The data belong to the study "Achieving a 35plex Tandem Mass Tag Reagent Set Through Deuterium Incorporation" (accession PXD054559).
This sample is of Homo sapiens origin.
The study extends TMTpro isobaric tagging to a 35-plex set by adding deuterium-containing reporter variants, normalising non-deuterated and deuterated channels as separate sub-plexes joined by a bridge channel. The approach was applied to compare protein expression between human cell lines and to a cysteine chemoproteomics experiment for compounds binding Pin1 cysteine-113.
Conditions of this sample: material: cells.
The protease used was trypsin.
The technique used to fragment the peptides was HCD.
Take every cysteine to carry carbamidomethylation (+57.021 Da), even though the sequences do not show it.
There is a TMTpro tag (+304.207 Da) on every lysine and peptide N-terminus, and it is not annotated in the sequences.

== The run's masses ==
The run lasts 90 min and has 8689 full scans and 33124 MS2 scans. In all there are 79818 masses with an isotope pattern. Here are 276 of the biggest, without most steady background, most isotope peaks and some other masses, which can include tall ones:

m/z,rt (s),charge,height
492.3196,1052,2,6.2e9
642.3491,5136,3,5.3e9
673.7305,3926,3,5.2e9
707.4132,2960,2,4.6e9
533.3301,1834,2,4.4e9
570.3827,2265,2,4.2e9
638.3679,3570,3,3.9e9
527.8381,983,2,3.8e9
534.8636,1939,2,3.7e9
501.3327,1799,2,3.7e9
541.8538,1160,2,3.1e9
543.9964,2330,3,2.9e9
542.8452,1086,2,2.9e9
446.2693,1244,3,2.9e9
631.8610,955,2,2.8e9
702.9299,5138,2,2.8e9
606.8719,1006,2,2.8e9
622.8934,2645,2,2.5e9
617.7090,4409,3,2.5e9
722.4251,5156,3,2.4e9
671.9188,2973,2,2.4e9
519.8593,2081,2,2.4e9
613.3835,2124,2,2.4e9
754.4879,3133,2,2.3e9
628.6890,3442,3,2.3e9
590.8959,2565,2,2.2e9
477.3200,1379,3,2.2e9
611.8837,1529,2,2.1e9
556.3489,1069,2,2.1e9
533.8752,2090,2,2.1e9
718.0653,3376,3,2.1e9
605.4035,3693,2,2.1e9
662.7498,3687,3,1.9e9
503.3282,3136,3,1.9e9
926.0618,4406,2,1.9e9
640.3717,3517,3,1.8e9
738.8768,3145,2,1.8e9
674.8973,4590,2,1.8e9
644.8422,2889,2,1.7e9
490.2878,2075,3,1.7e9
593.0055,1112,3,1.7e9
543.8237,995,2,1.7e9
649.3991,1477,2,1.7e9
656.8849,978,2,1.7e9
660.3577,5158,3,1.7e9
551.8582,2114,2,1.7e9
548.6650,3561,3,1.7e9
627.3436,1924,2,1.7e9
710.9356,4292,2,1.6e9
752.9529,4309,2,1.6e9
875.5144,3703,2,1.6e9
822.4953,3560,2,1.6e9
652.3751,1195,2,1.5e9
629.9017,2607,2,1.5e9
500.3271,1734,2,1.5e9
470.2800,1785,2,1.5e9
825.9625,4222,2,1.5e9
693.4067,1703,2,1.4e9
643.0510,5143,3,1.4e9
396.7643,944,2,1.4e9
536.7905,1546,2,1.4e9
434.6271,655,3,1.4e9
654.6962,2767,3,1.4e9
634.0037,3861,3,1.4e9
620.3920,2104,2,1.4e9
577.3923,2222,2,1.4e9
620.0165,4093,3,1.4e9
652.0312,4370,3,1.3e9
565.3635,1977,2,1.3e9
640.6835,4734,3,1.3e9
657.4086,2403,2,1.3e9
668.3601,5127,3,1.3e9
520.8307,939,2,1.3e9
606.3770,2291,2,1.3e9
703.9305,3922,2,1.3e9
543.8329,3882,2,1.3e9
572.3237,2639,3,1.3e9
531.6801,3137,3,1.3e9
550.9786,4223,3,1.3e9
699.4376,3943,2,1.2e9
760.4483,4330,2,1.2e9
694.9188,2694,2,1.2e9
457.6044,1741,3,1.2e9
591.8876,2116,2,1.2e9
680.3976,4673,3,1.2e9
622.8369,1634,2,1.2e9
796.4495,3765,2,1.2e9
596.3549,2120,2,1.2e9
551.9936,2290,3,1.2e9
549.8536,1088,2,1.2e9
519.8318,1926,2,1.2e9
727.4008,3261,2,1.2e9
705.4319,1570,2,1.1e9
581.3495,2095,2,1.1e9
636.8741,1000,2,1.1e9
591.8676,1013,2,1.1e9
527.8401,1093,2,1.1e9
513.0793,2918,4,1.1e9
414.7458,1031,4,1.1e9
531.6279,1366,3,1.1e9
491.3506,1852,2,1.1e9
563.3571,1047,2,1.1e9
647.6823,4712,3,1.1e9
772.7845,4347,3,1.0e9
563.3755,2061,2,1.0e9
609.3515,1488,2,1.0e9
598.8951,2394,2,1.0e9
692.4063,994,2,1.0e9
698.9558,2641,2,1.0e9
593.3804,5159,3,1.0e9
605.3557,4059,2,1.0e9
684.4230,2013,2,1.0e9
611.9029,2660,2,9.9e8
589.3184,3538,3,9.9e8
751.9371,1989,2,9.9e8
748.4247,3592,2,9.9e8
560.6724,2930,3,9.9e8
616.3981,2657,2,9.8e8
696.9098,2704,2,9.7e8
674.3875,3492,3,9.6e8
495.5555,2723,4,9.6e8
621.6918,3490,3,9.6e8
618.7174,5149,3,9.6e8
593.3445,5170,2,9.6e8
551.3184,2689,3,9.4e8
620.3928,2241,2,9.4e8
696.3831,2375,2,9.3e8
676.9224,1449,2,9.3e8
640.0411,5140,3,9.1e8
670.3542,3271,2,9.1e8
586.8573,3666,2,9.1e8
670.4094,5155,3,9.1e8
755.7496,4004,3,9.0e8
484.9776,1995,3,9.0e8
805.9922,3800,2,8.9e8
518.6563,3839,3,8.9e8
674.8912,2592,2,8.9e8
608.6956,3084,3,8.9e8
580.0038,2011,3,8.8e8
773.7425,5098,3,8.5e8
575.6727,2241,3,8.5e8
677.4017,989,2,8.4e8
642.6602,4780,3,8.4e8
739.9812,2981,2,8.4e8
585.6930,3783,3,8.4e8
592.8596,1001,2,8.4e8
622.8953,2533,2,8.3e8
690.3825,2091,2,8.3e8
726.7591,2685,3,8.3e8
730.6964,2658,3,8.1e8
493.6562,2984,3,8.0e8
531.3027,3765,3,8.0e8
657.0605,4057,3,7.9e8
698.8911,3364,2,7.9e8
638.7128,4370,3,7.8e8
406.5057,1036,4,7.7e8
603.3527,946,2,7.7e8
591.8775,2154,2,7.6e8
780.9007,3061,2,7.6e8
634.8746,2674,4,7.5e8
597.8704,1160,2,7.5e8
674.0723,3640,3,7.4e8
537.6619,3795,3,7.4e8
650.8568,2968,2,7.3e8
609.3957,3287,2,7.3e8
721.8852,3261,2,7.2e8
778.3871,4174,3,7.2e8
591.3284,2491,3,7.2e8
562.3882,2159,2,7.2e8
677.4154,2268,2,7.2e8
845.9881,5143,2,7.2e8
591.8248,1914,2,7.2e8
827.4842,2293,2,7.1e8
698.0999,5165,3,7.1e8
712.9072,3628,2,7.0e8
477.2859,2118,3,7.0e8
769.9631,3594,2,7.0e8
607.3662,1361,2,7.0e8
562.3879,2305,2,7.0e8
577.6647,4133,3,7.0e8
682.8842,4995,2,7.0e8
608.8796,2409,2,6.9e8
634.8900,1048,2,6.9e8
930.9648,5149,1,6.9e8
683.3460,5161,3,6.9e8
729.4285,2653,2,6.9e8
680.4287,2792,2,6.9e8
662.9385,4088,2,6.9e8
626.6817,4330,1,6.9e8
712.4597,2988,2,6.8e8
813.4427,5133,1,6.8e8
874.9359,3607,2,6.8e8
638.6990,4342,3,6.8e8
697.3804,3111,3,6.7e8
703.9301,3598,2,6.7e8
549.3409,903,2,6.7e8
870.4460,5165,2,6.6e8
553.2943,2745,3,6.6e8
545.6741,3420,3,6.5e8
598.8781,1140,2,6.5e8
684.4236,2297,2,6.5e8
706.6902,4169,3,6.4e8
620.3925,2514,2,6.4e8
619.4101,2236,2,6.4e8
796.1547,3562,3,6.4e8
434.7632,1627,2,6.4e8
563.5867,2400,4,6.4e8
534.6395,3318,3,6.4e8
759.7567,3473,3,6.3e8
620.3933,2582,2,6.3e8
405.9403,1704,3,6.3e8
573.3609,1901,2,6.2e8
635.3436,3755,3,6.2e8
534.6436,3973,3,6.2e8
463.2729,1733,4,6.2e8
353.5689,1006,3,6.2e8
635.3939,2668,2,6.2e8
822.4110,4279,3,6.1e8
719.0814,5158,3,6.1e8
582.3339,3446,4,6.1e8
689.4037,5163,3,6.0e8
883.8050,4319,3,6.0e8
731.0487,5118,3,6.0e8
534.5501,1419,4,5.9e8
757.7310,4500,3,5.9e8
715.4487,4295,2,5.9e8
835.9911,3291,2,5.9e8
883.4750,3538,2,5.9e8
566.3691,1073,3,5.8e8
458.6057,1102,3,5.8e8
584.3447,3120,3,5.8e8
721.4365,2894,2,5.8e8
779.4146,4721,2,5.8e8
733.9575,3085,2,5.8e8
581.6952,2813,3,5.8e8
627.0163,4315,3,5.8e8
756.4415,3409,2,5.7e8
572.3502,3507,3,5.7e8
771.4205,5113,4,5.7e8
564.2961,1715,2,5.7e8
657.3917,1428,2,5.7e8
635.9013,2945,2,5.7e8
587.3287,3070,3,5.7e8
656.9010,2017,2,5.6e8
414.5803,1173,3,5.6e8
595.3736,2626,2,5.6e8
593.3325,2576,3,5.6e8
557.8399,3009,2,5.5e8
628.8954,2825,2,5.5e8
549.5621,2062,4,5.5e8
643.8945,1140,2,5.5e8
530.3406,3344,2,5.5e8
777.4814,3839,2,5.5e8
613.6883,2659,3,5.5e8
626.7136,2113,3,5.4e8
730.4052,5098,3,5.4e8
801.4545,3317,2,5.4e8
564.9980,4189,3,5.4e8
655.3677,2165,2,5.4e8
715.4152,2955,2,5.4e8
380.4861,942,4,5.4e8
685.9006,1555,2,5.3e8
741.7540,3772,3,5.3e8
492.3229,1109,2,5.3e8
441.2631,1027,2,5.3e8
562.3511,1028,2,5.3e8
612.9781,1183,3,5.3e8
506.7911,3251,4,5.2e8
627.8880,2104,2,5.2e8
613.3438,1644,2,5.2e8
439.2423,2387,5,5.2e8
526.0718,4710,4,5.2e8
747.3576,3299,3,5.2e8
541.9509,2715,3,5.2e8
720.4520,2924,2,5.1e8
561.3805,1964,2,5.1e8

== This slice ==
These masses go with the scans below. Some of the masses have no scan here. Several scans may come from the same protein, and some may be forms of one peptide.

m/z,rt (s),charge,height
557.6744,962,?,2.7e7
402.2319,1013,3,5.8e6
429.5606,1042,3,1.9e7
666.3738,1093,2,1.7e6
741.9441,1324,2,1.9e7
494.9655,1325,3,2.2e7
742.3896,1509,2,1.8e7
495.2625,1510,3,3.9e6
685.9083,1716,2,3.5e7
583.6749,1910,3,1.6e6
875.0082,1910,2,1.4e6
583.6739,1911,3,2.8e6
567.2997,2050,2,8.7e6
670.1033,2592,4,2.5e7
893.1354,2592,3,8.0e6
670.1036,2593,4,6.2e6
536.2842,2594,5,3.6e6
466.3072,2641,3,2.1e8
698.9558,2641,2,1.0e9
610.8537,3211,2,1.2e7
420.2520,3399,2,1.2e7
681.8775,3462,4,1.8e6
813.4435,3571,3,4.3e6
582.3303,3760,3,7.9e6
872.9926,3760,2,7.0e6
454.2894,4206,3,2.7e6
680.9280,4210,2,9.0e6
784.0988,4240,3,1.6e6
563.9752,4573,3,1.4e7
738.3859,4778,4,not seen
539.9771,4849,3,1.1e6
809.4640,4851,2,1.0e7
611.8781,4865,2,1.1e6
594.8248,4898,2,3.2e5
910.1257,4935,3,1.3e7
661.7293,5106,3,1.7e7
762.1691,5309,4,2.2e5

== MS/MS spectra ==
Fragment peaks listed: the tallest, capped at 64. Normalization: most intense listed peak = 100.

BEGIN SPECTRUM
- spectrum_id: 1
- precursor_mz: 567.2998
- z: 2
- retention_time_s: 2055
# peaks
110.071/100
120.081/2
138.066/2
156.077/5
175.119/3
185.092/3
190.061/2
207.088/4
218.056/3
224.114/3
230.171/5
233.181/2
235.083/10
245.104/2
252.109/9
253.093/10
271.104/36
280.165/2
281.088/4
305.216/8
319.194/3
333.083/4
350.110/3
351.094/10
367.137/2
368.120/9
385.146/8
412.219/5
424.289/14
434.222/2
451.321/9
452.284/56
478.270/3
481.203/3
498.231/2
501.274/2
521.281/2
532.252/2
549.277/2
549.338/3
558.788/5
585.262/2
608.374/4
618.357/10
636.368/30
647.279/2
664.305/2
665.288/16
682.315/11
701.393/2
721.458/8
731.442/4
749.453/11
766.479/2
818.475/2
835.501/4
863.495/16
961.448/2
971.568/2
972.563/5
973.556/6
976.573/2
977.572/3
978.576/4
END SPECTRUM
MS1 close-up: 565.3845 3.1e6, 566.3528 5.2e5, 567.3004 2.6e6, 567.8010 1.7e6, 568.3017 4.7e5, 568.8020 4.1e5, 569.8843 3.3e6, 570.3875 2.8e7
Putative peptide: FPSINHD, 99%
Interpreted peaks: immonium H at 110.071, b1 at 452.284, y2 at 271.104, b3 at 636.368, y6-NH3 at 665.288, b5 at 863.495, a1 at 424.289, b4 at 749.453, y6 at 682.315, b3-H2O at 618.357, y2-H2O at 253.093, y3-NH3 at 368.120, NH internal at 252.109, y3 at 385.146, a4 at 721.458, intact tag at 305.216, PSIN internal at 412.219, p-NH3(2+) at 558.788, a3 at 608.374, b4-H2O at 731.442, a5 at 835.501, PS internal at 185.092, y4-NH3 at 481.203, b2 at 549.338, NH-CO internal at 224.114, PSINH internal at 549.277, y6-H2O at 664.305, y3-H2O at 367.137, immonium F at 120.081, y4 at 498.231, y5 at 585.262

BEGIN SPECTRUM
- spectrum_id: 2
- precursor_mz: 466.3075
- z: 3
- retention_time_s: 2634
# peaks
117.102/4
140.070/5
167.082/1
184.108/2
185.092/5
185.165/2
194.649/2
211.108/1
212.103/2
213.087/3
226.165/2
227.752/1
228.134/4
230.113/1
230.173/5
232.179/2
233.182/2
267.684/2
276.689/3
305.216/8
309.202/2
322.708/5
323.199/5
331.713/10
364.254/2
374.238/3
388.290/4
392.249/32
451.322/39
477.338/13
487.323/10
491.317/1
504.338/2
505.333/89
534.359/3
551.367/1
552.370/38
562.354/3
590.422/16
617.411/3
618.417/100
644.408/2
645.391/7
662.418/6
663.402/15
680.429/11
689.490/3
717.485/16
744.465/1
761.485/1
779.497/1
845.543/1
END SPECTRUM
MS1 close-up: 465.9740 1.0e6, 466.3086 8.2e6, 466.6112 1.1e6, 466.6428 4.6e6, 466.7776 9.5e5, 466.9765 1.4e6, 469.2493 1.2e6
Putative peptide: SLLVQTK, 99%
Interpreted peaks: b3 at 618.417, b2 at 505.333, y1 at 451.322, y2 at 552.370, b1 at 392.249, a3 at 590.422, b4 at 717.485, y3-NH3 at 663.402, a2 at 477.338, y3 at 680.429, b2-H2O at 487.323, y3-H2O(2+) at 331.713, intact tag at 305.216, y3-H2O at 662.418, VQ internal at 228.134, y2(2+) at 276.689, a4 at 689.490, y2-H2O at 534.359, y2-H2O(2+) at 267.684, a1 at 364.254, y1(2+) at 226.165, QT-H2O internal at 212.103, y4-H2O at 761.485, QT internal at 230.113, y4 at 779.497, b5 at 845.543

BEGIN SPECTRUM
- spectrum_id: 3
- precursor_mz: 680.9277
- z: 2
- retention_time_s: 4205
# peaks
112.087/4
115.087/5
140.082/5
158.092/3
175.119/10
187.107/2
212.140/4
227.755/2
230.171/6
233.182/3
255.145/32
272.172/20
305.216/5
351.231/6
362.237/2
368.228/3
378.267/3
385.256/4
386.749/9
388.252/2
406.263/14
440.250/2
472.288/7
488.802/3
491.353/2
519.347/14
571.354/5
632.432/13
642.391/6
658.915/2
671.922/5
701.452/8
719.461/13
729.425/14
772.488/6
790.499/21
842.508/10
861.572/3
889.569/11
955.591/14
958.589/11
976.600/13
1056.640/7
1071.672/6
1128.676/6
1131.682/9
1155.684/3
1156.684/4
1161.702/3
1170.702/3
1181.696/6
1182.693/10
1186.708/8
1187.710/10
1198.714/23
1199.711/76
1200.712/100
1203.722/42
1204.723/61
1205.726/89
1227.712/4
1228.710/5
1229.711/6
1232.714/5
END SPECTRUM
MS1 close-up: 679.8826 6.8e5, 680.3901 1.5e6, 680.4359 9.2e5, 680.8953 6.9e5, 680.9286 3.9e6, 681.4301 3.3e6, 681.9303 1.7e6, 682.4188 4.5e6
Putative peptide: TLLSAVSLPR, 99%
Interpreted peaks: y2-NH3 at 255.145, b5 at 790.499, y2 at 272.172, b2 at 519.347, b1 at 406.263, y7 at 729.425, y9 at 955.591, b3 at 632.432, b4 at 719.461, b7 at 976.600, b7-H2O at 958.589, b6 at 889.569, y8 at 842.508, y1 at 175.119, b4-H2O at 701.452, y4 at 472.288, b8-H2O at 1071.672, b5-H2O at 772.488, y6 at 642.391, p-H2O(2+) at 671.922, intact tag at 305.216, y5 at 571.354, immonium R-NH3 at 112.087, y3 at 385.256, y1-NH3 at 158.092, y3-NH3 at 368.228, a1 at 378.267, a6 at 861.572, a2 at 491.353

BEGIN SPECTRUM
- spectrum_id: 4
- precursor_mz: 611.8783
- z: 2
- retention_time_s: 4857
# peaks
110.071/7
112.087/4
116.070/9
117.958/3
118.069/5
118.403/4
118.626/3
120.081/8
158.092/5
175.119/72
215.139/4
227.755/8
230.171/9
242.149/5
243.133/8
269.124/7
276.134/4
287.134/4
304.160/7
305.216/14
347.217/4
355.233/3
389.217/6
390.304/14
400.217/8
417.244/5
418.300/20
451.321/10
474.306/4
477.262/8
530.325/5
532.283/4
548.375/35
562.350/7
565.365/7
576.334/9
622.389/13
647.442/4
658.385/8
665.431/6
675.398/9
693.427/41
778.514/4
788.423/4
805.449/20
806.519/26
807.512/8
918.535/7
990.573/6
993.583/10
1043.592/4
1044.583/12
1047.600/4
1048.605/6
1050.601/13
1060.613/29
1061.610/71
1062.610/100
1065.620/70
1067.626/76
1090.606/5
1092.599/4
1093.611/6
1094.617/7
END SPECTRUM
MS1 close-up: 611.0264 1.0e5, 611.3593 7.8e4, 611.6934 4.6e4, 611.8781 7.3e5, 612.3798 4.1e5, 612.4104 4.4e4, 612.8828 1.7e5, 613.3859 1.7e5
Putative peptide: LFGALLER, 99%
Interpreted peaks: y1 at 175.119, b4 at 693.427, b5 at 806.519, b1 at 418.300, y7 at 805.449, a1 at 390.304, b3 at 622.389, immonium F at 120.081, y6 at 658.385, y3-NH3 at 400.217, b2 at 565.365, y2 at 304.160, FGAL internal at 389.217, a4 at 665.431, GAL internal at 242.149, y1-NH3 at 158.092, y3 at 417.244, y4 at 530.325, FGA internal at 276.134, a5 at 778.514, y2-NH3 at 287.134, y7-NH3 at 788.423, immonium R-NH3 at 112.087, GALL internal at 355.233

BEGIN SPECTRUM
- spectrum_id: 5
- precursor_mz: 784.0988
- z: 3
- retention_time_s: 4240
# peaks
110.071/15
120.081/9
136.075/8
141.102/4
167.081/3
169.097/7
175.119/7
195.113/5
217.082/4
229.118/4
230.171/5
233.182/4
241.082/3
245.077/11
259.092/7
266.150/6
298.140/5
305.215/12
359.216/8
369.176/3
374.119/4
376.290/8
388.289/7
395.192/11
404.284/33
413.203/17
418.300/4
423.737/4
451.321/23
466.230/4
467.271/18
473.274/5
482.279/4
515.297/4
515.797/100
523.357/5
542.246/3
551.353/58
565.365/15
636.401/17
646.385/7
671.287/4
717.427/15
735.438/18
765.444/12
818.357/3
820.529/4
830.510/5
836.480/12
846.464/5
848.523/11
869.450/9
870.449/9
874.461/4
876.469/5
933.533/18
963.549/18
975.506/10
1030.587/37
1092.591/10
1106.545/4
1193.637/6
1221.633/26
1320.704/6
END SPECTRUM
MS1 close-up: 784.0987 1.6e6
Putative peptide: VFPSLDEEVPPAEANK, 99%
Interpreted peaks: y7(2+) at 515.797, b2 at 551.353, y7 at 1030.587, b1 at 404.284, b8 at 1221.633, y1 at 451.321, b6 at 963.549, b4 at 735.438, y6(2+) at 467.271, y6 at 933.533, y3 at 636.401, PSLD internal at 413.203, b4-H2O at 717.427, y2 at 565.365, intact tag at 305.215, y5 at 836.480, y4 at 765.444, PPAE internal at 395.192, b5 at 848.523, DE internal at 245.077, b7 at 1092.591, immonium F at 120.081, a1 at 376.290, PA internal at 169.097, EE internal at 259.092, b9 at 1320.704, PPA internal at 266.150, a8 at 1193.637, PAE internal at 298.140, b5-H2O at 830.510, a2 at 523.357, PP internal at 195.113, PA-CO internal at 141.102, PPAEA internal at 466.230, PSLDEE internal at 671.287, LD internal at 229.118, DEE internal at 374.119, a5 at 820.529, DE-CO internal at 217.082, EE-H2O internal at 241.082, PAEA internal at 369.176, PSLDE internal at 542.246

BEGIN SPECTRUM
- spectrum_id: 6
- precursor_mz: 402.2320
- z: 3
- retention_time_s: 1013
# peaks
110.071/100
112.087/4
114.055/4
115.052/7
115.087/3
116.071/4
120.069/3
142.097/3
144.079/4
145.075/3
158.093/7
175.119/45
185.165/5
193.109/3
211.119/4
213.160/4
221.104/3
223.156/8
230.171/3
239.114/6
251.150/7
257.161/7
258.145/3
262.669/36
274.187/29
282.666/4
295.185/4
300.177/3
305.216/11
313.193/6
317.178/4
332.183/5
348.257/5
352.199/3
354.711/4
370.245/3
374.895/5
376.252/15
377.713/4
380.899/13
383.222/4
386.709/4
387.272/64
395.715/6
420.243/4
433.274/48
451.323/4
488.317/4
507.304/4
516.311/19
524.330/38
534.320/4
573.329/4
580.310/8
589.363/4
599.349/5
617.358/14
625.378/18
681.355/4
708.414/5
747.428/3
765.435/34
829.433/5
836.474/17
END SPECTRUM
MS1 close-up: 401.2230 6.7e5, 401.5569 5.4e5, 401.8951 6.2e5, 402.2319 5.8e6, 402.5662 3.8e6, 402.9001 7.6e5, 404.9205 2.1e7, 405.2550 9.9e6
Putative peptide: AGM[+15.9949]THIVR, 99%
Interpreted peaks: immonium H at 110.071, y3 at 387.272, b2 at 433.274, y1 at 175.119, y4 at 524.330, y4(2+) at 262.669, y7-CH4SO at 765.435, y2 at 274.187, b3-CH4SO at 516.311, y5 at 625.378, b1 at 376.252, b4-CH4SO at 617.358, p-CH4SO(3+) at 380.899, intact tag at 305.216, HI-CO internal at 223.156, b3 at 580.310, y1-NH3 at 158.093, y2-NH3 at 257.161, HI internal at 251.150, y5(2+) at 313.193, TH internal at 239.114, y6-CH4SO at 708.414, IV-CO internal at 185.165, a1 at 348.257, y7 at 829.433, b4 at 681.355, immonium R-NH3 at 112.087, IV internal at 213.160, y6(2+) at 386.709, y6-CH4SO(2+) at 354.711, y4-NH3 at 507.304, TH-CO internal at 211.119, THI internal at 352.199, y3-NH3 at 370.245, TH-H2O internal at 221.104, y6(3+) at 258.145

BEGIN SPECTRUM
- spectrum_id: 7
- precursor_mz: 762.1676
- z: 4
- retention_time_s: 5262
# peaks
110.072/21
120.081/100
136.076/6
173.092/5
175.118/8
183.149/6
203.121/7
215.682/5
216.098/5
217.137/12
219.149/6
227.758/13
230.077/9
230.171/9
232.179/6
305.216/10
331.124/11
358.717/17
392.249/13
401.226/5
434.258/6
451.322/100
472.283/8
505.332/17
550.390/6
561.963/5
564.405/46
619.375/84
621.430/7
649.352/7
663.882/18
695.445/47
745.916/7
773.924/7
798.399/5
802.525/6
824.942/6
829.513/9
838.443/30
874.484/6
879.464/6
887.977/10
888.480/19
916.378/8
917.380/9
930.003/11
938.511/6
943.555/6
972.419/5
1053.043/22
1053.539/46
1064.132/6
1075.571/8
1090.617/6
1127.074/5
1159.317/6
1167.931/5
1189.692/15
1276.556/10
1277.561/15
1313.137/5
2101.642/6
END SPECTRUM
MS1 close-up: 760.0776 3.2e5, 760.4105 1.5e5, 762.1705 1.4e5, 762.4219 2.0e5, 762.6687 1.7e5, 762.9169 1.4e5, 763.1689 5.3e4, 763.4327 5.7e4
Putative peptide: SINPLGGFVHYGEVTNDFVMLK, 99%
Interpreted peaks: y1 at 451.322, immonium F at 120.081, b3 at 619.375, y3 at 695.445, b17(2+) 13C at 1053.539, y2 at 564.405, b13(2+) at 838.443, b17(2+) at 1053.043, immonium H at 110.072, b14(2+) 13C at 888.480, b10(2+) at 663.882, b2 at 505.332, b9 at 1189.692, b1 at 392.249, TND internal at 331.124, intact tag at 305.216, b14(2+) at 887.977, ND internal at 230.077, b5 at 829.513, b12(2+) at 773.924, b14-NH3(2+) at 879.464, b8 at 1090.617, b15(2+) at 938.511, b7 at 943.555, immonium Y at 136.076, TN internal at 216.098

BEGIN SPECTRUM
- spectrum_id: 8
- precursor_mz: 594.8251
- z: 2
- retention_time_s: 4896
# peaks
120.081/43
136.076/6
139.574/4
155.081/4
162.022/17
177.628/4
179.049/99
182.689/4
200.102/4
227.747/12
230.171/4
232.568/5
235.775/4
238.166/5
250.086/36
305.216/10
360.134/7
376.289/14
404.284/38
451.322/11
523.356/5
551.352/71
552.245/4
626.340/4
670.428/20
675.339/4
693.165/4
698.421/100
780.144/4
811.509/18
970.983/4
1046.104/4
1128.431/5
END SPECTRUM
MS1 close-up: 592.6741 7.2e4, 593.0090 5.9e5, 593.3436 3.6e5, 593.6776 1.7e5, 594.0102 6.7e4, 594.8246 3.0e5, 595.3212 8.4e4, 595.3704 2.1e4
Putative peptide: VFFIQAC, 99%
Interpreted peaks: b3 at 698.421, y1 at 179.049, b2 at 551.352, immonium F at 120.081, b1 at 404.284, y2 at 250.086, a3 at 670.428, b4 at 811.509, a1 at 376.289, intact tag at 305.216, y3-H2O at 360.134, a2 at 523.356, QA internal at 200.102

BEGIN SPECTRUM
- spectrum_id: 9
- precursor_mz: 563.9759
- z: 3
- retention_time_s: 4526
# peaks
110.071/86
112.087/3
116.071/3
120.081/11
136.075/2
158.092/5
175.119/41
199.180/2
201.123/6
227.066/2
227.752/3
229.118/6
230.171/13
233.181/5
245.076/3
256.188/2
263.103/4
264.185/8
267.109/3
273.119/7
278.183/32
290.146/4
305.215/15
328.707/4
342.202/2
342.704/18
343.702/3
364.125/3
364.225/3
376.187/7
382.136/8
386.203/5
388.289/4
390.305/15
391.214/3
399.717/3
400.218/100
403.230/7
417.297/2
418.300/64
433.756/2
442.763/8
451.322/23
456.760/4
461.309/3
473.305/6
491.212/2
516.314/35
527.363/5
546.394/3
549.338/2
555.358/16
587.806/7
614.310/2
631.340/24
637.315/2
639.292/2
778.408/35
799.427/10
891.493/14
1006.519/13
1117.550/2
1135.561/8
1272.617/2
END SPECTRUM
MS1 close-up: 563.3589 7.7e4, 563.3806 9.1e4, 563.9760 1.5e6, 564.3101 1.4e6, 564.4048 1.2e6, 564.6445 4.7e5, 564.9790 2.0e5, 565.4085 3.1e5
Putative peptide: IHEDIFDIIDR, 99%
Interpreted peaks: b4(2+) at 400.218, immonium H at 110.071, b1 at 418.300, y1 at 175.119, y4 at 516.314, y6 at 778.408, b2(2+) at 278.183, y5 at 631.340, b3(2+) at 342.704, b2 at 555.358, a1 at 390.305, intact tag at 305.215, y7 at 891.493, y8 at 1006.519, immonium F at 120.081, b4 at 799.427, HED internal at 382.136, y9 at 1135.561, DIF internal at 376.187, y2-NH3 at 273.119, b7(2+) at 587.806, y3 at 403.230, DI-CO internal at 201.123, DI internal at 229.118, a2 at 527.363, y1-NH3 at 158.092, y3-NH3 at 386.203, y2 at 290.146, FD internal at 263.103, b5(2+) at 456.760, HE internal at 267.109, HED-H2O internal at 364.125, b4-H2O(2+) at 391.214, ED internal at 245.076, immonium R-NH3 at 112.087, DIFD internal at 491.212, y10 at 1272.617, y9-H2O at 1117.550, ED-H2O internal at 227.066, DII internal at 342.202, y5-NH3 at 614.310

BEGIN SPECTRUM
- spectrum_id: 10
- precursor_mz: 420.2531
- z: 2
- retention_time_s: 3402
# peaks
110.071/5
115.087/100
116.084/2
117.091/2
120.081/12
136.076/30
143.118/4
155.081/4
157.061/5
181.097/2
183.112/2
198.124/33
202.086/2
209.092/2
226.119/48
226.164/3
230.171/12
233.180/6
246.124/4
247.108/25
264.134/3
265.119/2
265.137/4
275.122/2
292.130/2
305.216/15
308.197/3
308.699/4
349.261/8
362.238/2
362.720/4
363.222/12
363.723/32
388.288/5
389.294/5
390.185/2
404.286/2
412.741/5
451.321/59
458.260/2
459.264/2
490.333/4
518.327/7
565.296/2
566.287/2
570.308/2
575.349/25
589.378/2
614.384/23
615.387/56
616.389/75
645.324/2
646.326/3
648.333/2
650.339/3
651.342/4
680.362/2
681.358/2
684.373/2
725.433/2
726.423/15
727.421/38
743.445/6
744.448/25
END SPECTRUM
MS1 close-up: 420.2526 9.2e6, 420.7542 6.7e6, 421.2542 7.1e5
Putative peptide: no confident match

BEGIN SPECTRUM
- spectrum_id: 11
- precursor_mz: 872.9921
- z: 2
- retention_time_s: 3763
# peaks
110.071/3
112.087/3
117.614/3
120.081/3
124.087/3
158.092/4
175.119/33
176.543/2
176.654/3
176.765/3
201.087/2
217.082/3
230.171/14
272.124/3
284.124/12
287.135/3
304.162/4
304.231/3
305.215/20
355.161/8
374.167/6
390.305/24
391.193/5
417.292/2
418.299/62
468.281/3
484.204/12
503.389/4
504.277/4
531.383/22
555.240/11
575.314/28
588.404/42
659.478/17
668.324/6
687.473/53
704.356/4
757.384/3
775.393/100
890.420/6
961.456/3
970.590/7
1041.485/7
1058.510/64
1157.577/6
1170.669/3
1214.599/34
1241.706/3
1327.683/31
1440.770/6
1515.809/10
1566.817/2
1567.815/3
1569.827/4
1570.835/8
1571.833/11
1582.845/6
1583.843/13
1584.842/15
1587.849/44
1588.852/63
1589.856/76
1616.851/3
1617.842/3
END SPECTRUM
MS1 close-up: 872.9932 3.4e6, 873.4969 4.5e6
Putative peptide: LIGVPADAEALSER, 99%
Interpreted peaks: y7 at 775.393, y10 at 1058.510, b1 at 418.299, b4 at 687.473, b3 at 588.404, y12 at 1214.599, y1 at 175.119, y13 at 1327.683, y5 at 575.314, a1 at 390.305, b2 at 531.383, intact tag at 305.215, a4 at 659.478, PAD internal at 284.124, PADAE internal at 484.204, PADAEA internal at 555.240, PADA internal at 355.161, b7 at 970.590, y10-NH3 at 1041.485, y3-NH3 at 374.167, y11 at 1157.577, y8 at 890.420, y3 at 391.193, a2 at 503.389, y1-NH3 at 158.092, y6 at 704.356, y4 at 504.277, y2 at 304.162, b9 at 1170.669, SE internal at 217.082, b10 at 1241.706, y9 at 961.456, AEA internal at 272.124, y7-H2O at 757.384, immonium R-NH3 at 112.087, y2-NH3 at 287.135, AE internal at 201.087

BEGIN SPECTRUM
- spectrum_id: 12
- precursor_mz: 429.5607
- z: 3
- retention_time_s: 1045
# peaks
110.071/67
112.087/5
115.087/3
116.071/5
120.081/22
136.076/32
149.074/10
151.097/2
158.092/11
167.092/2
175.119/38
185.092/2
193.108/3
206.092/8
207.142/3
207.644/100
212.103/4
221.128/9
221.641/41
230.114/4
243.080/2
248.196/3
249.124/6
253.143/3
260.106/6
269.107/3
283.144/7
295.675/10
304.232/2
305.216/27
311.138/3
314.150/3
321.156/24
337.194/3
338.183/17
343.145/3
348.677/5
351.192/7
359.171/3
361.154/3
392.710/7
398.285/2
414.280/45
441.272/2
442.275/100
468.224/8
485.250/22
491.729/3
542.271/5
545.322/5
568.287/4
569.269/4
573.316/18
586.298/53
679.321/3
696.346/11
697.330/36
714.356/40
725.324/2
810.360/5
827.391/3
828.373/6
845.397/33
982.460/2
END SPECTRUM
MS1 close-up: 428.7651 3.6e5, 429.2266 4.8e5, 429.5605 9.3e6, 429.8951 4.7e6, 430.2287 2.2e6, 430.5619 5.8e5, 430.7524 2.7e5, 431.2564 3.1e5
Putative peptide: HMQTFYR, 99%
Interpreted peaks: b1 at 442.275, immonium H at 110.071, y4 at 586.298, a1 at 414.280, b1(2+) at 221.641, y5 at 714.356, y1 at 175.119, y5-NH3 at 697.330, y6 at 845.397, immonium Y at 136.076, intact tag at 305.216, y2-NH3 at 321.156, immonium F at 120.081, y3 at 485.250, b2 at 573.316, y2 at 338.183, y1-NH3 at 158.092, y5-H2O at 696.346, TF-CO internal at 221.128, y3-NH3 at 468.224, FY-CO internal at 283.144, b3(2+) at 351.192, b4-H2O(2+) at 392.710, TF internal at 249.124, MQ internal at 260.106, y6-NH3 at 828.373, a2 at 545.322, y5-H2O(2+) at 348.677, immonium R-NH3 at 112.087, QT-H2O internal at 212.103, y4-NH3 at 569.269, y4-H2O at 568.287, QT internal at 230.114, FY internal at 311.138, MQT internal at 361.154, MQT-H2O internal at 343.145, y6-H2O at 827.391

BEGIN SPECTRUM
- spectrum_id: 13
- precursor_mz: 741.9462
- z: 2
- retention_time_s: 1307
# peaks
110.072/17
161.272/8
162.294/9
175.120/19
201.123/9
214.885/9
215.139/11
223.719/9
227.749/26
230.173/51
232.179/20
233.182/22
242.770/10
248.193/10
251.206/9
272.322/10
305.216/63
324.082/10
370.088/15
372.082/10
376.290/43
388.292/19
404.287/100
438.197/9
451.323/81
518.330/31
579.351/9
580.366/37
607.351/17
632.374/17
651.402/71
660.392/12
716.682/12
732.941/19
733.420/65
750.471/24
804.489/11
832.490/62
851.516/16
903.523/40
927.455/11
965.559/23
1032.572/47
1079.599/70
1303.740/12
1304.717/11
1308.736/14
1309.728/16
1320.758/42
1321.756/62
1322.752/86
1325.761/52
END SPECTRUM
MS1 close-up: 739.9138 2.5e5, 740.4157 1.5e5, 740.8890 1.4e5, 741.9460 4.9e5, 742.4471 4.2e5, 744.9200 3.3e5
Putative peptide: VNGGTVAEK, 99%
Interpreted peaks: b1 at 404.287, y1 at 451.323, y3 at 651.402, y8 at 1079.599, b5 at 733.420, intact tag at 305.216, b6 at 832.490, b8 at 1032.572, a1 at 376.290, b7 at 903.523, y2 at 580.366, b2 at 518.330, y4 at 750.471, y7 at 965.559, p-H2O(2+) at 732.941, b4 at 632.374, y5 at 851.516, a6 at 804.489, TV internal at 201.123

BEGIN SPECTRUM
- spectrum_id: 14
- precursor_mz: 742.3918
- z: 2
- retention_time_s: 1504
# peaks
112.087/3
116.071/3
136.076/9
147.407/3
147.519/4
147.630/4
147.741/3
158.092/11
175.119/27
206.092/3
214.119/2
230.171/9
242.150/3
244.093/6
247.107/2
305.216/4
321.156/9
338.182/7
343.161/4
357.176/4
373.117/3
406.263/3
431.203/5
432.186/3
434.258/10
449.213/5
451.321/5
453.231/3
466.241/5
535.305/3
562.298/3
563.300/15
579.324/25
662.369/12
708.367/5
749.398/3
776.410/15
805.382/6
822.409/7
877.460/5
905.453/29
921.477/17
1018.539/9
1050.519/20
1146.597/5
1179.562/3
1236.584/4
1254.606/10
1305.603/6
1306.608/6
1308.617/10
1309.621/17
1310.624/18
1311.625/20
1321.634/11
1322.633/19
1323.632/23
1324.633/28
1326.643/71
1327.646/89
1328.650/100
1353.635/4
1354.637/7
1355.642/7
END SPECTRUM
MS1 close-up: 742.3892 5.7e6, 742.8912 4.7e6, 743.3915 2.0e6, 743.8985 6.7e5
Putative peptide: EEVNELQYR, 99%
Interpreted peaks: b5 at 905.453, y1 at 175.119, y4 at 579.324, y8 at 1050.519, y7 at 921.477, b4 at 776.410, b2 at 563.300, b3 at 662.369, y1-NH3 at 158.092, b1 at 434.258, b6 at 1018.539, y2-NH3 at 321.156, immonium Y at 136.076, y2 at 338.182, y6 at 822.409, y6-NH3 at 805.382, a5 at 877.460, b7 at 1146.597, y5 at 708.367, y3-NH3 at 449.213, y3 at 466.241, EVN internal at 343.161, NEL internal at 357.176, intact tag at 305.216, y4-NH3 at 562.298, immonium R-NH3 at 112.087, a1 at 406.263, a2 at 535.305

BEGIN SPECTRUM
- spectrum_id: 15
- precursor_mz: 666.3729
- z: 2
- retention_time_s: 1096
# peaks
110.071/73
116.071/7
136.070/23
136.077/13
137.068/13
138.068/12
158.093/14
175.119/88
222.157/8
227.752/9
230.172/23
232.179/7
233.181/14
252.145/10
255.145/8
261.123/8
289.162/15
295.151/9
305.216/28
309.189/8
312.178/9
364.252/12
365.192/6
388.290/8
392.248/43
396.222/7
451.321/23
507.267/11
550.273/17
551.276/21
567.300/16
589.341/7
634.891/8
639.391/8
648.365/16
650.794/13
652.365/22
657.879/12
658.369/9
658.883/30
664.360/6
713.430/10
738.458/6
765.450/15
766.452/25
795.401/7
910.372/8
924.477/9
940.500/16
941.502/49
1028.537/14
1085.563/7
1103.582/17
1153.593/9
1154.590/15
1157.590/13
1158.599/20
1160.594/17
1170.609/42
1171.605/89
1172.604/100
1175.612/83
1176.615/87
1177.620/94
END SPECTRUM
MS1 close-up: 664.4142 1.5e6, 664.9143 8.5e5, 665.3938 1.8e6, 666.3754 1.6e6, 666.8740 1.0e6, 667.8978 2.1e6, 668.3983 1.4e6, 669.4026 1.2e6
Putative peptide: SPYLPSAHR, 98%
Interpreted peaks: y1 at 175.119, immonium H at 110.071, b1 at 392.248, intact tag at 305.216, b3 at 652.365, y5-NH3 at 550.273, y5 at 567.300, y8 at 940.500, b4 at 765.450, y1-NH3 at 158.093, immonium Y at 136.077, a1 at 364.252, y2-NH3 at 295.151, y2 at 312.178

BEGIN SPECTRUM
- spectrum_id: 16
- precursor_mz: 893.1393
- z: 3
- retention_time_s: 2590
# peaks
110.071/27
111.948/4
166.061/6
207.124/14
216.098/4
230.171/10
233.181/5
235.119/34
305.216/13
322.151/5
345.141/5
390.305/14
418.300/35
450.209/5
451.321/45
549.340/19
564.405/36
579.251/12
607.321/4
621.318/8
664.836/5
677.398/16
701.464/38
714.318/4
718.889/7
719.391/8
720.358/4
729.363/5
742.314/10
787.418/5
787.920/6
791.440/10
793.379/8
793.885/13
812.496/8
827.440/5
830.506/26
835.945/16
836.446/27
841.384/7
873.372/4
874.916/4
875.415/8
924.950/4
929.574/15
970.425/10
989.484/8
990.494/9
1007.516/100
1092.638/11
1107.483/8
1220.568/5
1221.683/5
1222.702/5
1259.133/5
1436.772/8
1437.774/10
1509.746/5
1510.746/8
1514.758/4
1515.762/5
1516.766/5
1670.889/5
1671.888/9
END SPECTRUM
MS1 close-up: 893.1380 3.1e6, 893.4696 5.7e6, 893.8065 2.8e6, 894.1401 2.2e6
Putative peptide: IMQNTDPHSQEYVEHLK, 99%
Interpreted peaks: b6 at 1007.516, y1 at 451.321, y3 at 701.464, y2 at 564.405, b1 at 418.300, PH internal at 235.119, immonium H at 110.071, y11(2+) 13C at 836.446, y4 at 830.506, b2 at 549.340, y11(2+) at 835.945, b3 at 677.398, y5 at 929.574, PH-CO internal at 207.124, a1 at 390.305, intact tag at 305.216, b11(2+) 13C at 793.885, PHSQE internal at 579.251, y6 at 1092.638, b4 at 791.440, PHSQEY internal at 742.314, y9 13C at 1437.774, y11 13C at 1671.888, b6-NH3 at 990.494, y9 at 1436.772, b11(2+) at 793.379, b8(2+) at 621.318, y9(2+) 13C at 719.391, b12(2+) 13C at 875.415, y4-H2O at 812.496, y9(2+) at 718.889, y10(2+) 13C at 787.920, PHSQ internal at 450.209, y7 at 1221.683, y11-NH3(2+) at 827.440, y11 at 1670.889, y10(2+) at 787.418, b9(2+) at 664.836, SQE internal at 345.141, PHS internal at 322.151, NT internal at 216.098, b12(2+) at 874.916

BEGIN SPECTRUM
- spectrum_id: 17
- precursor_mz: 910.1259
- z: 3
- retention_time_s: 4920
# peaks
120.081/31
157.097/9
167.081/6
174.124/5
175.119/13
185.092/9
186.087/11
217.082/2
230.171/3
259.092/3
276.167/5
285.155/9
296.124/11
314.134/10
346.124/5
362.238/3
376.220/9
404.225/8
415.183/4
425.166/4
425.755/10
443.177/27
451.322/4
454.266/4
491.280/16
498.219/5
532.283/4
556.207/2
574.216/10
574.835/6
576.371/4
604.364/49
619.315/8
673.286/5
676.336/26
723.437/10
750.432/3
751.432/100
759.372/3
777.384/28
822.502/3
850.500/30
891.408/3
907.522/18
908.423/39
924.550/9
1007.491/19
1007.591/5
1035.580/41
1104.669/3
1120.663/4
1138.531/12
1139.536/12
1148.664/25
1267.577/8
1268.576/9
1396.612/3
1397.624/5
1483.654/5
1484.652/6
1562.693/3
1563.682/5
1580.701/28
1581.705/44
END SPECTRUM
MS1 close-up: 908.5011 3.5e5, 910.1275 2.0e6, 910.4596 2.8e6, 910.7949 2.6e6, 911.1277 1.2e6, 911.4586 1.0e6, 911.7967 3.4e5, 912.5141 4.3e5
Putative peptide: GELFVGQLPSEEMVMTGSQGATR, 99%
Interpreted peaks: b4 at 751.432, b3 at 604.364, y15 13C at 1581.705, b7 at 1035.580, y9 at 908.423, immonium F at 120.081, b5 at 850.500, y15 at 1580.701, y8 at 777.384, PSEE internal at 443.177, y7 at 676.336, b8 at 1148.664, y10 at 1007.491, b6 at 907.522, b2 at 491.280, y1 at 175.119, y11 13C at 1139.536, y11 at 1138.531, PSE-H2O internal at 296.124, GQ internal at 186.087, a4 at 723.437, PSEEM internal at 574.216, PSE internal at 314.134, VG internal at 157.097, PS internal at 185.092, VGQ internal at 285.155, y12 13C at 1268.576, y12 at 1267.577, y4 at 404.225, y6 at 619.315, y14 13C at 1484.652, PS-H2O internal at 167.081, y15-NH3 at 1563.682, SEE internal at 346.124, y2 at 276.167, PSEEMV internal at 673.286, y14 at 1483.654, y13 13C at 1397.624, a3 at 576.371, y5 at 532.283, a8 at 1120.663, EE internal at 259.092, y13 at 1396.612, y15-H2O at 1562.693, a5 at 822.502, b1 at 362.238, y8-H2O at 759.372, SE internal at 217.082

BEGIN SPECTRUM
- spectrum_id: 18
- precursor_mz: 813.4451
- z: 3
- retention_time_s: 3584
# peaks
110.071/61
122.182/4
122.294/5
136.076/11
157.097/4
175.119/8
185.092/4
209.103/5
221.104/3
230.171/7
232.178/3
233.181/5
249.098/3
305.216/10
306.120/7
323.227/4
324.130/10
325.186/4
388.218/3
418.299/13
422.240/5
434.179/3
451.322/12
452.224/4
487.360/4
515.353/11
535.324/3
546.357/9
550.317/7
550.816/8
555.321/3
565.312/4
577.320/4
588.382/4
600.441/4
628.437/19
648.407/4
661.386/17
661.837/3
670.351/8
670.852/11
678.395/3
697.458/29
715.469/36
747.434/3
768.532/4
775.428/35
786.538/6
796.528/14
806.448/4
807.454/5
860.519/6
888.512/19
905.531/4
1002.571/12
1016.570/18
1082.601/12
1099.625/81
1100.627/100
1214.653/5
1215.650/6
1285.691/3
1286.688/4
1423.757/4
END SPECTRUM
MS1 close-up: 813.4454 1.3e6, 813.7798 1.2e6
Putative peptide: LQDNIQHADPPVQILYNR, 99%
Interpreted peaks: y9 13C at 1100.627, y9 at 1099.625, immonium H at 110.071, b4 at 775.428, b5 at 888.512, b6 at 1016.570, b3 at 661.386, b1 at 418.299, y8 at 1002.571, y9-NH3 at 1082.601, b9(2+) 13C at 670.852, immonium Y at 136.076, HAD internal at 324.130, intact tag at 305.216, b2 at 546.357, b9(2+) at 670.351, y9(2+) 13C at 550.816, y1 at 175.119, y9(2+) at 550.317, y10 13C at 1215.650, a5 at 860.519, PPVQ internal at 422.240, HA internal at 209.103, y10 at 1214.653, y6 13C at 807.454, PVQ internal at 325.186, b7(2+) at 577.320, y6 at 806.448, y3 at 452.224, y7 at 905.531, y4 at 565.312, y11 13C at 1286.688, PPVQIL internal at 648.407, PPVQI internal at 535.324, y5 at 678.395, b9-NH3(2+) at 661.837, a4 at 747.434, y11 at 1285.691

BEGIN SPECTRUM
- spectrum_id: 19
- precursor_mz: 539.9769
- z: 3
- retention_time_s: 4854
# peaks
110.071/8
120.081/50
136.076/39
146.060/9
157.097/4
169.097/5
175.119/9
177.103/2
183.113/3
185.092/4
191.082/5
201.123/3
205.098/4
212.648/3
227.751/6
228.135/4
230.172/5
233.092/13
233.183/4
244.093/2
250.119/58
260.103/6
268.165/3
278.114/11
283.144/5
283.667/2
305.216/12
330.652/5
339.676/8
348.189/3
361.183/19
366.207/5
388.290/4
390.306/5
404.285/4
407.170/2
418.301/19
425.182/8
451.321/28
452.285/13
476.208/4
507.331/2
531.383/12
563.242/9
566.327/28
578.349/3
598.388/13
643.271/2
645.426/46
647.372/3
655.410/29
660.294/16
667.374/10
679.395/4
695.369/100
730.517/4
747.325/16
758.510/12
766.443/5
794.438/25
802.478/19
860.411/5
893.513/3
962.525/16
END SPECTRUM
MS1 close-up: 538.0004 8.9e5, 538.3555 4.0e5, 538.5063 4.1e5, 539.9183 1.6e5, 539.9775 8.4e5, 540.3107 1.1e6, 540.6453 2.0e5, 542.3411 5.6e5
Putative peptide: ILNLLSPSDGER, 99%
Interpreted peaks: b3 at 645.426, b1 at 418.301, y3 at 361.183, y6 at 660.294, y7 at 747.325, intact tag at 305.216, b4 at 758.510, b2 at 531.383, y1 at 175.119, y5 at 563.242, y6(2+) at 330.652, y8 at 860.411, a1 at 390.306, a4 at 730.517, y4 at 476.208, y6-NH3 at 643.271

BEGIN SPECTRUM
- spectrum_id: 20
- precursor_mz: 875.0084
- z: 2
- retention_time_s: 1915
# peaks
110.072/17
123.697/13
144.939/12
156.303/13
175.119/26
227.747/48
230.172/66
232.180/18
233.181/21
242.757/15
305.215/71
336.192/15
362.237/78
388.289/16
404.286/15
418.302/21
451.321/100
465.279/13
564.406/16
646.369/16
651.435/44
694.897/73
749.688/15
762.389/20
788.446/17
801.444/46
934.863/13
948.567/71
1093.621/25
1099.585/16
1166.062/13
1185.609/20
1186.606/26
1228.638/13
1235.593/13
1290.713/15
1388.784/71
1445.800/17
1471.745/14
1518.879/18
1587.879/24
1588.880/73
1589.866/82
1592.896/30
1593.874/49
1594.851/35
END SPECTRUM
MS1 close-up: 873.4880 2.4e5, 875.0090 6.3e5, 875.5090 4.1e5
Putative peptide: GPPTGSPAESIK, 90%
Interpreted peaks: y1 at 451.321, b1 at 362.237, y6 at 948.567, intact tag at 305.215, b6 at 801.444, y3 at 651.435, b10 13C at 1186.606, b10 at 1185.609, y2 at 564.406

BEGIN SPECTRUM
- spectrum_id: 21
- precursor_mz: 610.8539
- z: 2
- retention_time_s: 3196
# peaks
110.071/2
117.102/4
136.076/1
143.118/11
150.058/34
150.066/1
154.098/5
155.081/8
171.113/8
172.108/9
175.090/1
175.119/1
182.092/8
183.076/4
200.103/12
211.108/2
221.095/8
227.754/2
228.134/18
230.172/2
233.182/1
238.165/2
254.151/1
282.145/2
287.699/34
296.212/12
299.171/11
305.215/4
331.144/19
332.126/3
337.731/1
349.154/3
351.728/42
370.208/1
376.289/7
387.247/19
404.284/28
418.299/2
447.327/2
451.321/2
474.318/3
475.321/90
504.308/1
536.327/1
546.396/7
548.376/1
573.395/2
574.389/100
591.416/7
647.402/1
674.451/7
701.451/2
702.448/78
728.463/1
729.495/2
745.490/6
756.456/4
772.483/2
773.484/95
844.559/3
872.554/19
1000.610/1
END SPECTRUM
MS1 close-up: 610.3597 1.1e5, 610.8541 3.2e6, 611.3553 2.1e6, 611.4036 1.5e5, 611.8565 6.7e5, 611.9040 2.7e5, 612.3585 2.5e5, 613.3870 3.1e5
Putative peptide: VAVQAVQAM, 99%
Interpreted peaks: b3 at 574.389, b5 at 773.484, b2 at 475.321, b4 at 702.448, y1 at 150.058, b1 at 404.284, y3-H2O at 331.144, b6 at 872.554, VQ internal at 228.134, QA internal at 200.103, AVQ internal at 299.171, AV-CO internal at 143.118, QA-CO internal at 172.108, y2 at 221.095, AV internal at 171.113, a3 at 546.396, a4 at 674.451, a1 at 376.289, a5 at 745.490, intact tag at 305.215, b5-NH3 at 756.456, a6 at 844.559, y3 at 349.154, y3-NH3 at 332.126, a2 at 447.327, b7 at 1000.610, AVQA internal at 370.208

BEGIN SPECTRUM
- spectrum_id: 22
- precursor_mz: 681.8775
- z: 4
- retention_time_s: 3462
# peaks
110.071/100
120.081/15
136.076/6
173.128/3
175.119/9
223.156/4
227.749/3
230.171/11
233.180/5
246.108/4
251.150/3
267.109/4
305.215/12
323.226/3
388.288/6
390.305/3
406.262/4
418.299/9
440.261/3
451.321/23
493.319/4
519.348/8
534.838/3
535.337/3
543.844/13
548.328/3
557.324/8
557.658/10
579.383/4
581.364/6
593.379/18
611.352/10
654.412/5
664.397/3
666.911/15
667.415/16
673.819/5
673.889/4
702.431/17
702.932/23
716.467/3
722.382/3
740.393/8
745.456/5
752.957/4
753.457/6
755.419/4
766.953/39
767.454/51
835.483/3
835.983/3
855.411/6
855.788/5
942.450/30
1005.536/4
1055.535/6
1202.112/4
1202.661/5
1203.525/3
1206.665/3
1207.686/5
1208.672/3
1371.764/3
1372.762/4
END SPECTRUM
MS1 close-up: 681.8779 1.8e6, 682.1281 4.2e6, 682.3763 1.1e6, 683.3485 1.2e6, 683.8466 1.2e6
Putative peptide: TFKTVFAEHISDECK, 99%
Interpreted peaks: immonium H at 110.071, b8(2+) 13C at 767.454, b8(2+) at 766.953, y5 at 942.450, b7(2+) 13C at 702.932, y1 at 451.321, b5(2+) at 593.379, b7(2+) at 702.431, b6(2+) 13C at 667.415, immonium F at 120.081, b6(2+) at 666.911, b4(2+) at 543.844, intact tag at 305.215, y2 at 611.352, b9(3+) 13C at 557.658, y3 at 740.393, b9(3+) at 557.324, y6 at 1055.535, HI-CO internal at 223.156, EH internal at 267.109, b3(2+) at 493.319, b1 at 406.262, b9(2+) 13C at 835.983, b4-H2O(2+) 13C at 535.337, HI internal at 251.150, b4-H2O(2+) at 534.838, b9(2+) at 835.483, y3-H2O at 722.382

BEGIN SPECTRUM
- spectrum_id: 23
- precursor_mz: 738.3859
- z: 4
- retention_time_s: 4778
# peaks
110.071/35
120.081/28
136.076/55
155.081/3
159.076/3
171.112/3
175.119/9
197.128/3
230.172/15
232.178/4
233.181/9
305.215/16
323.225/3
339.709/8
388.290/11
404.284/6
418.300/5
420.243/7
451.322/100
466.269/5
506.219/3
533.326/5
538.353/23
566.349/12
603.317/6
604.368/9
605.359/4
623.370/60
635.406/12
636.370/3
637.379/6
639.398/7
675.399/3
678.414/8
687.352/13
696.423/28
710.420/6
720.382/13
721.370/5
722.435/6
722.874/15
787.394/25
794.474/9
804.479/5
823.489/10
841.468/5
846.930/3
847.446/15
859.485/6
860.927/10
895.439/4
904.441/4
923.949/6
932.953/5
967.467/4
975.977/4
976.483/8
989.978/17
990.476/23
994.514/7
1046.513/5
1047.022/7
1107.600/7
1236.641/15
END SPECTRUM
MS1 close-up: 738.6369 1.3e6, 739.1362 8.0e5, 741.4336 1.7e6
Putative peptide: DIAAGDFIEHAEFSGNLYGTSK, 99%
Interpreted peaks: y1 at 451.322, immonium Y at 136.076, immonium H at 110.071, immonium F at 120.081, y4 at 696.423, b12(2+) at 787.394, y2 at 538.353, b16(2+) 13C at 990.476, b16(2+) at 989.978, intact tag at 305.215, b9 at 1236.641, b11(2+) at 722.874, b6 at 847.446, b10(2+) at 687.352, b13(2+) at 860.927, b3 at 604.368, y4-H2O at 678.414, y4-H2O(2+) at 339.709, b8 at 1107.600, b1 at 420.243, b17(2+) 13C at 1047.022, b7 at 994.514, y3 at 639.398, b15-H2O(2+) at 923.949, y5 at 859.485, b2 at 533.326, b15(2+) at 932.953, y5-H2O at 841.468, b17(2+) at 1046.513, b14(2+) at 904.441, b14-H2O(2+) at 895.439, b4 at 675.399, GT internal at 159.076

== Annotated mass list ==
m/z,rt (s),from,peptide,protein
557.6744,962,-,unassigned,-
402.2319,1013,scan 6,AGM[+15.9949]THIVR,RPL3
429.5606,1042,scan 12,HMQTFYR,DBR1
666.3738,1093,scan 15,SPYLPSAHR,TUBG2 (or a close relative)
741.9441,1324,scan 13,VNGGTVAEK,RPL3
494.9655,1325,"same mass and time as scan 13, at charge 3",VNGGTVAEK,RPL3
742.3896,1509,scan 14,EEVNELQYR,SPDL1
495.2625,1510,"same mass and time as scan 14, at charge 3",EEVNELQYR,SPDL1
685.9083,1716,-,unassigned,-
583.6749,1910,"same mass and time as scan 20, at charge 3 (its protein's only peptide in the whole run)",GPPTGSPAESIK,ATXN7 (rests on one peptide)
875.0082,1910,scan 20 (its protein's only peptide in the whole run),GPPTGSPAESIK,ATXN7 (rests on one peptide)
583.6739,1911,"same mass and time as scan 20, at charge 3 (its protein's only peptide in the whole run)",GPPTGSPAESIK,ATXN7 (rests on one peptide)
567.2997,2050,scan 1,FPSINHD,CTPS1
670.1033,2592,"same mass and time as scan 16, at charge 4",IMQNTDPHSQEYVEHLK,EIF3CL (or a close relative)
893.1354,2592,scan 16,IMQNTDPHSQEYVEHLK,EIF3CL (or a close relative)
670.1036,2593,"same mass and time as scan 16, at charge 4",IMQNTDPHSQEYVEHLK,EIF3CL (or a close relative)
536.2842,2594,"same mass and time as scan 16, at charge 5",IMQNTDPHSQEYVEHLK,EIF3CL (or a close relative)
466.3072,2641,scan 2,SLLVQTK,RPL3
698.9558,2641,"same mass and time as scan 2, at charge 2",SLLVQTK,RPL3
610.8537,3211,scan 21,VAVQAVQAM,GUK1 (or a close relative)
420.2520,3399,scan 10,unassigned,-
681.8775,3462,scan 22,TFKTVFAEHISDECK,RPL3
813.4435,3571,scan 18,LQDNIQHADPPVQILYNR,EIF3CL (or a close relative)
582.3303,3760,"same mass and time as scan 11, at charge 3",LIGVPADAEALSER,SPDL1
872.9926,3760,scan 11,LIGVPADAEALSER,SPDL1
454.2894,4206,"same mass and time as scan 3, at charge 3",TLLSAVSLPR,NOC4L
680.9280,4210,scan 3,TLLSAVSLPR,NOC4L
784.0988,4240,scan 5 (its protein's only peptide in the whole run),VFPSLDEEVPPAEANK,TTMP (rests on one peptide)
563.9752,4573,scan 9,IHEDIFDIIDR,TUBG2 (or a close relative)
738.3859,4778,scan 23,DIAAGDFIEHAEFSGNLYGTSK,GUK1 (or a close relative)
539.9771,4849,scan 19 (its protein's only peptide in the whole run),ILNLLSPSDGER,GTF3C3 (rests on one peptide)
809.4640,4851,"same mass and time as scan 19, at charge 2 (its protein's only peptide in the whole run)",ILNLLSPSDGER,GTF3C3 (rests on one peptide)
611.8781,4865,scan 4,LFGALLER,NOC4L
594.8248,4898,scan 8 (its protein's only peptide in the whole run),VFFIQAC,CASP8 (rests on one peptide)
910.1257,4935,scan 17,GELFVGQLPSEEMVMTGSQGATR,NOC4L
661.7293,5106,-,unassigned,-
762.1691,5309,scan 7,SINPLGGFVHYGEVTNDFVMLK,RPL3

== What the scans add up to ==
- Scans 2, 6, 7, 13 and 22: 5 peptides of Large ribosomal subunit protein uL3 (RPL3, P39023). These scans cover residues 51-58, 101-115, 185-193, 313-334 and 350-356 of its 403 residues.
- Scans 3, 4 and 17: 3 peptides of Nucleolar complex protein 4 homolog (NOC4L, Q9BVI4). These scans cover residues 56-86 and 212-221 of its 516 residues.
- Scans 9 and 15: 2 peptides of Tubulin gamma-2 chain (TUBG2, Q9NRH3). These scans cover residues 114-124 and 364-372 of its 451 residues. Each could also come from a close relative.
- Scans 11 and 14: 2 peptides of Protein Spindly (SPDL1, Q96EA4). These scans cover residues 182-190 and 535-548 of its 605 residues.
- Scans 16 and 18: 2 peptides of Eukaryotic translation initiation factor 3 subunit C-like protein (EIF3CL, B5ME19). These scans cover residues 459-475 and 595-612 of its 914 residues. Each could also come from a close relative.
- Scans 21 and 23: 2 peptides of Isoform 2 of Guanylate kinase (GUK1, Q16774-2). These scans cover residues 85-115 of its 218 residues. Each could also come from a close relative.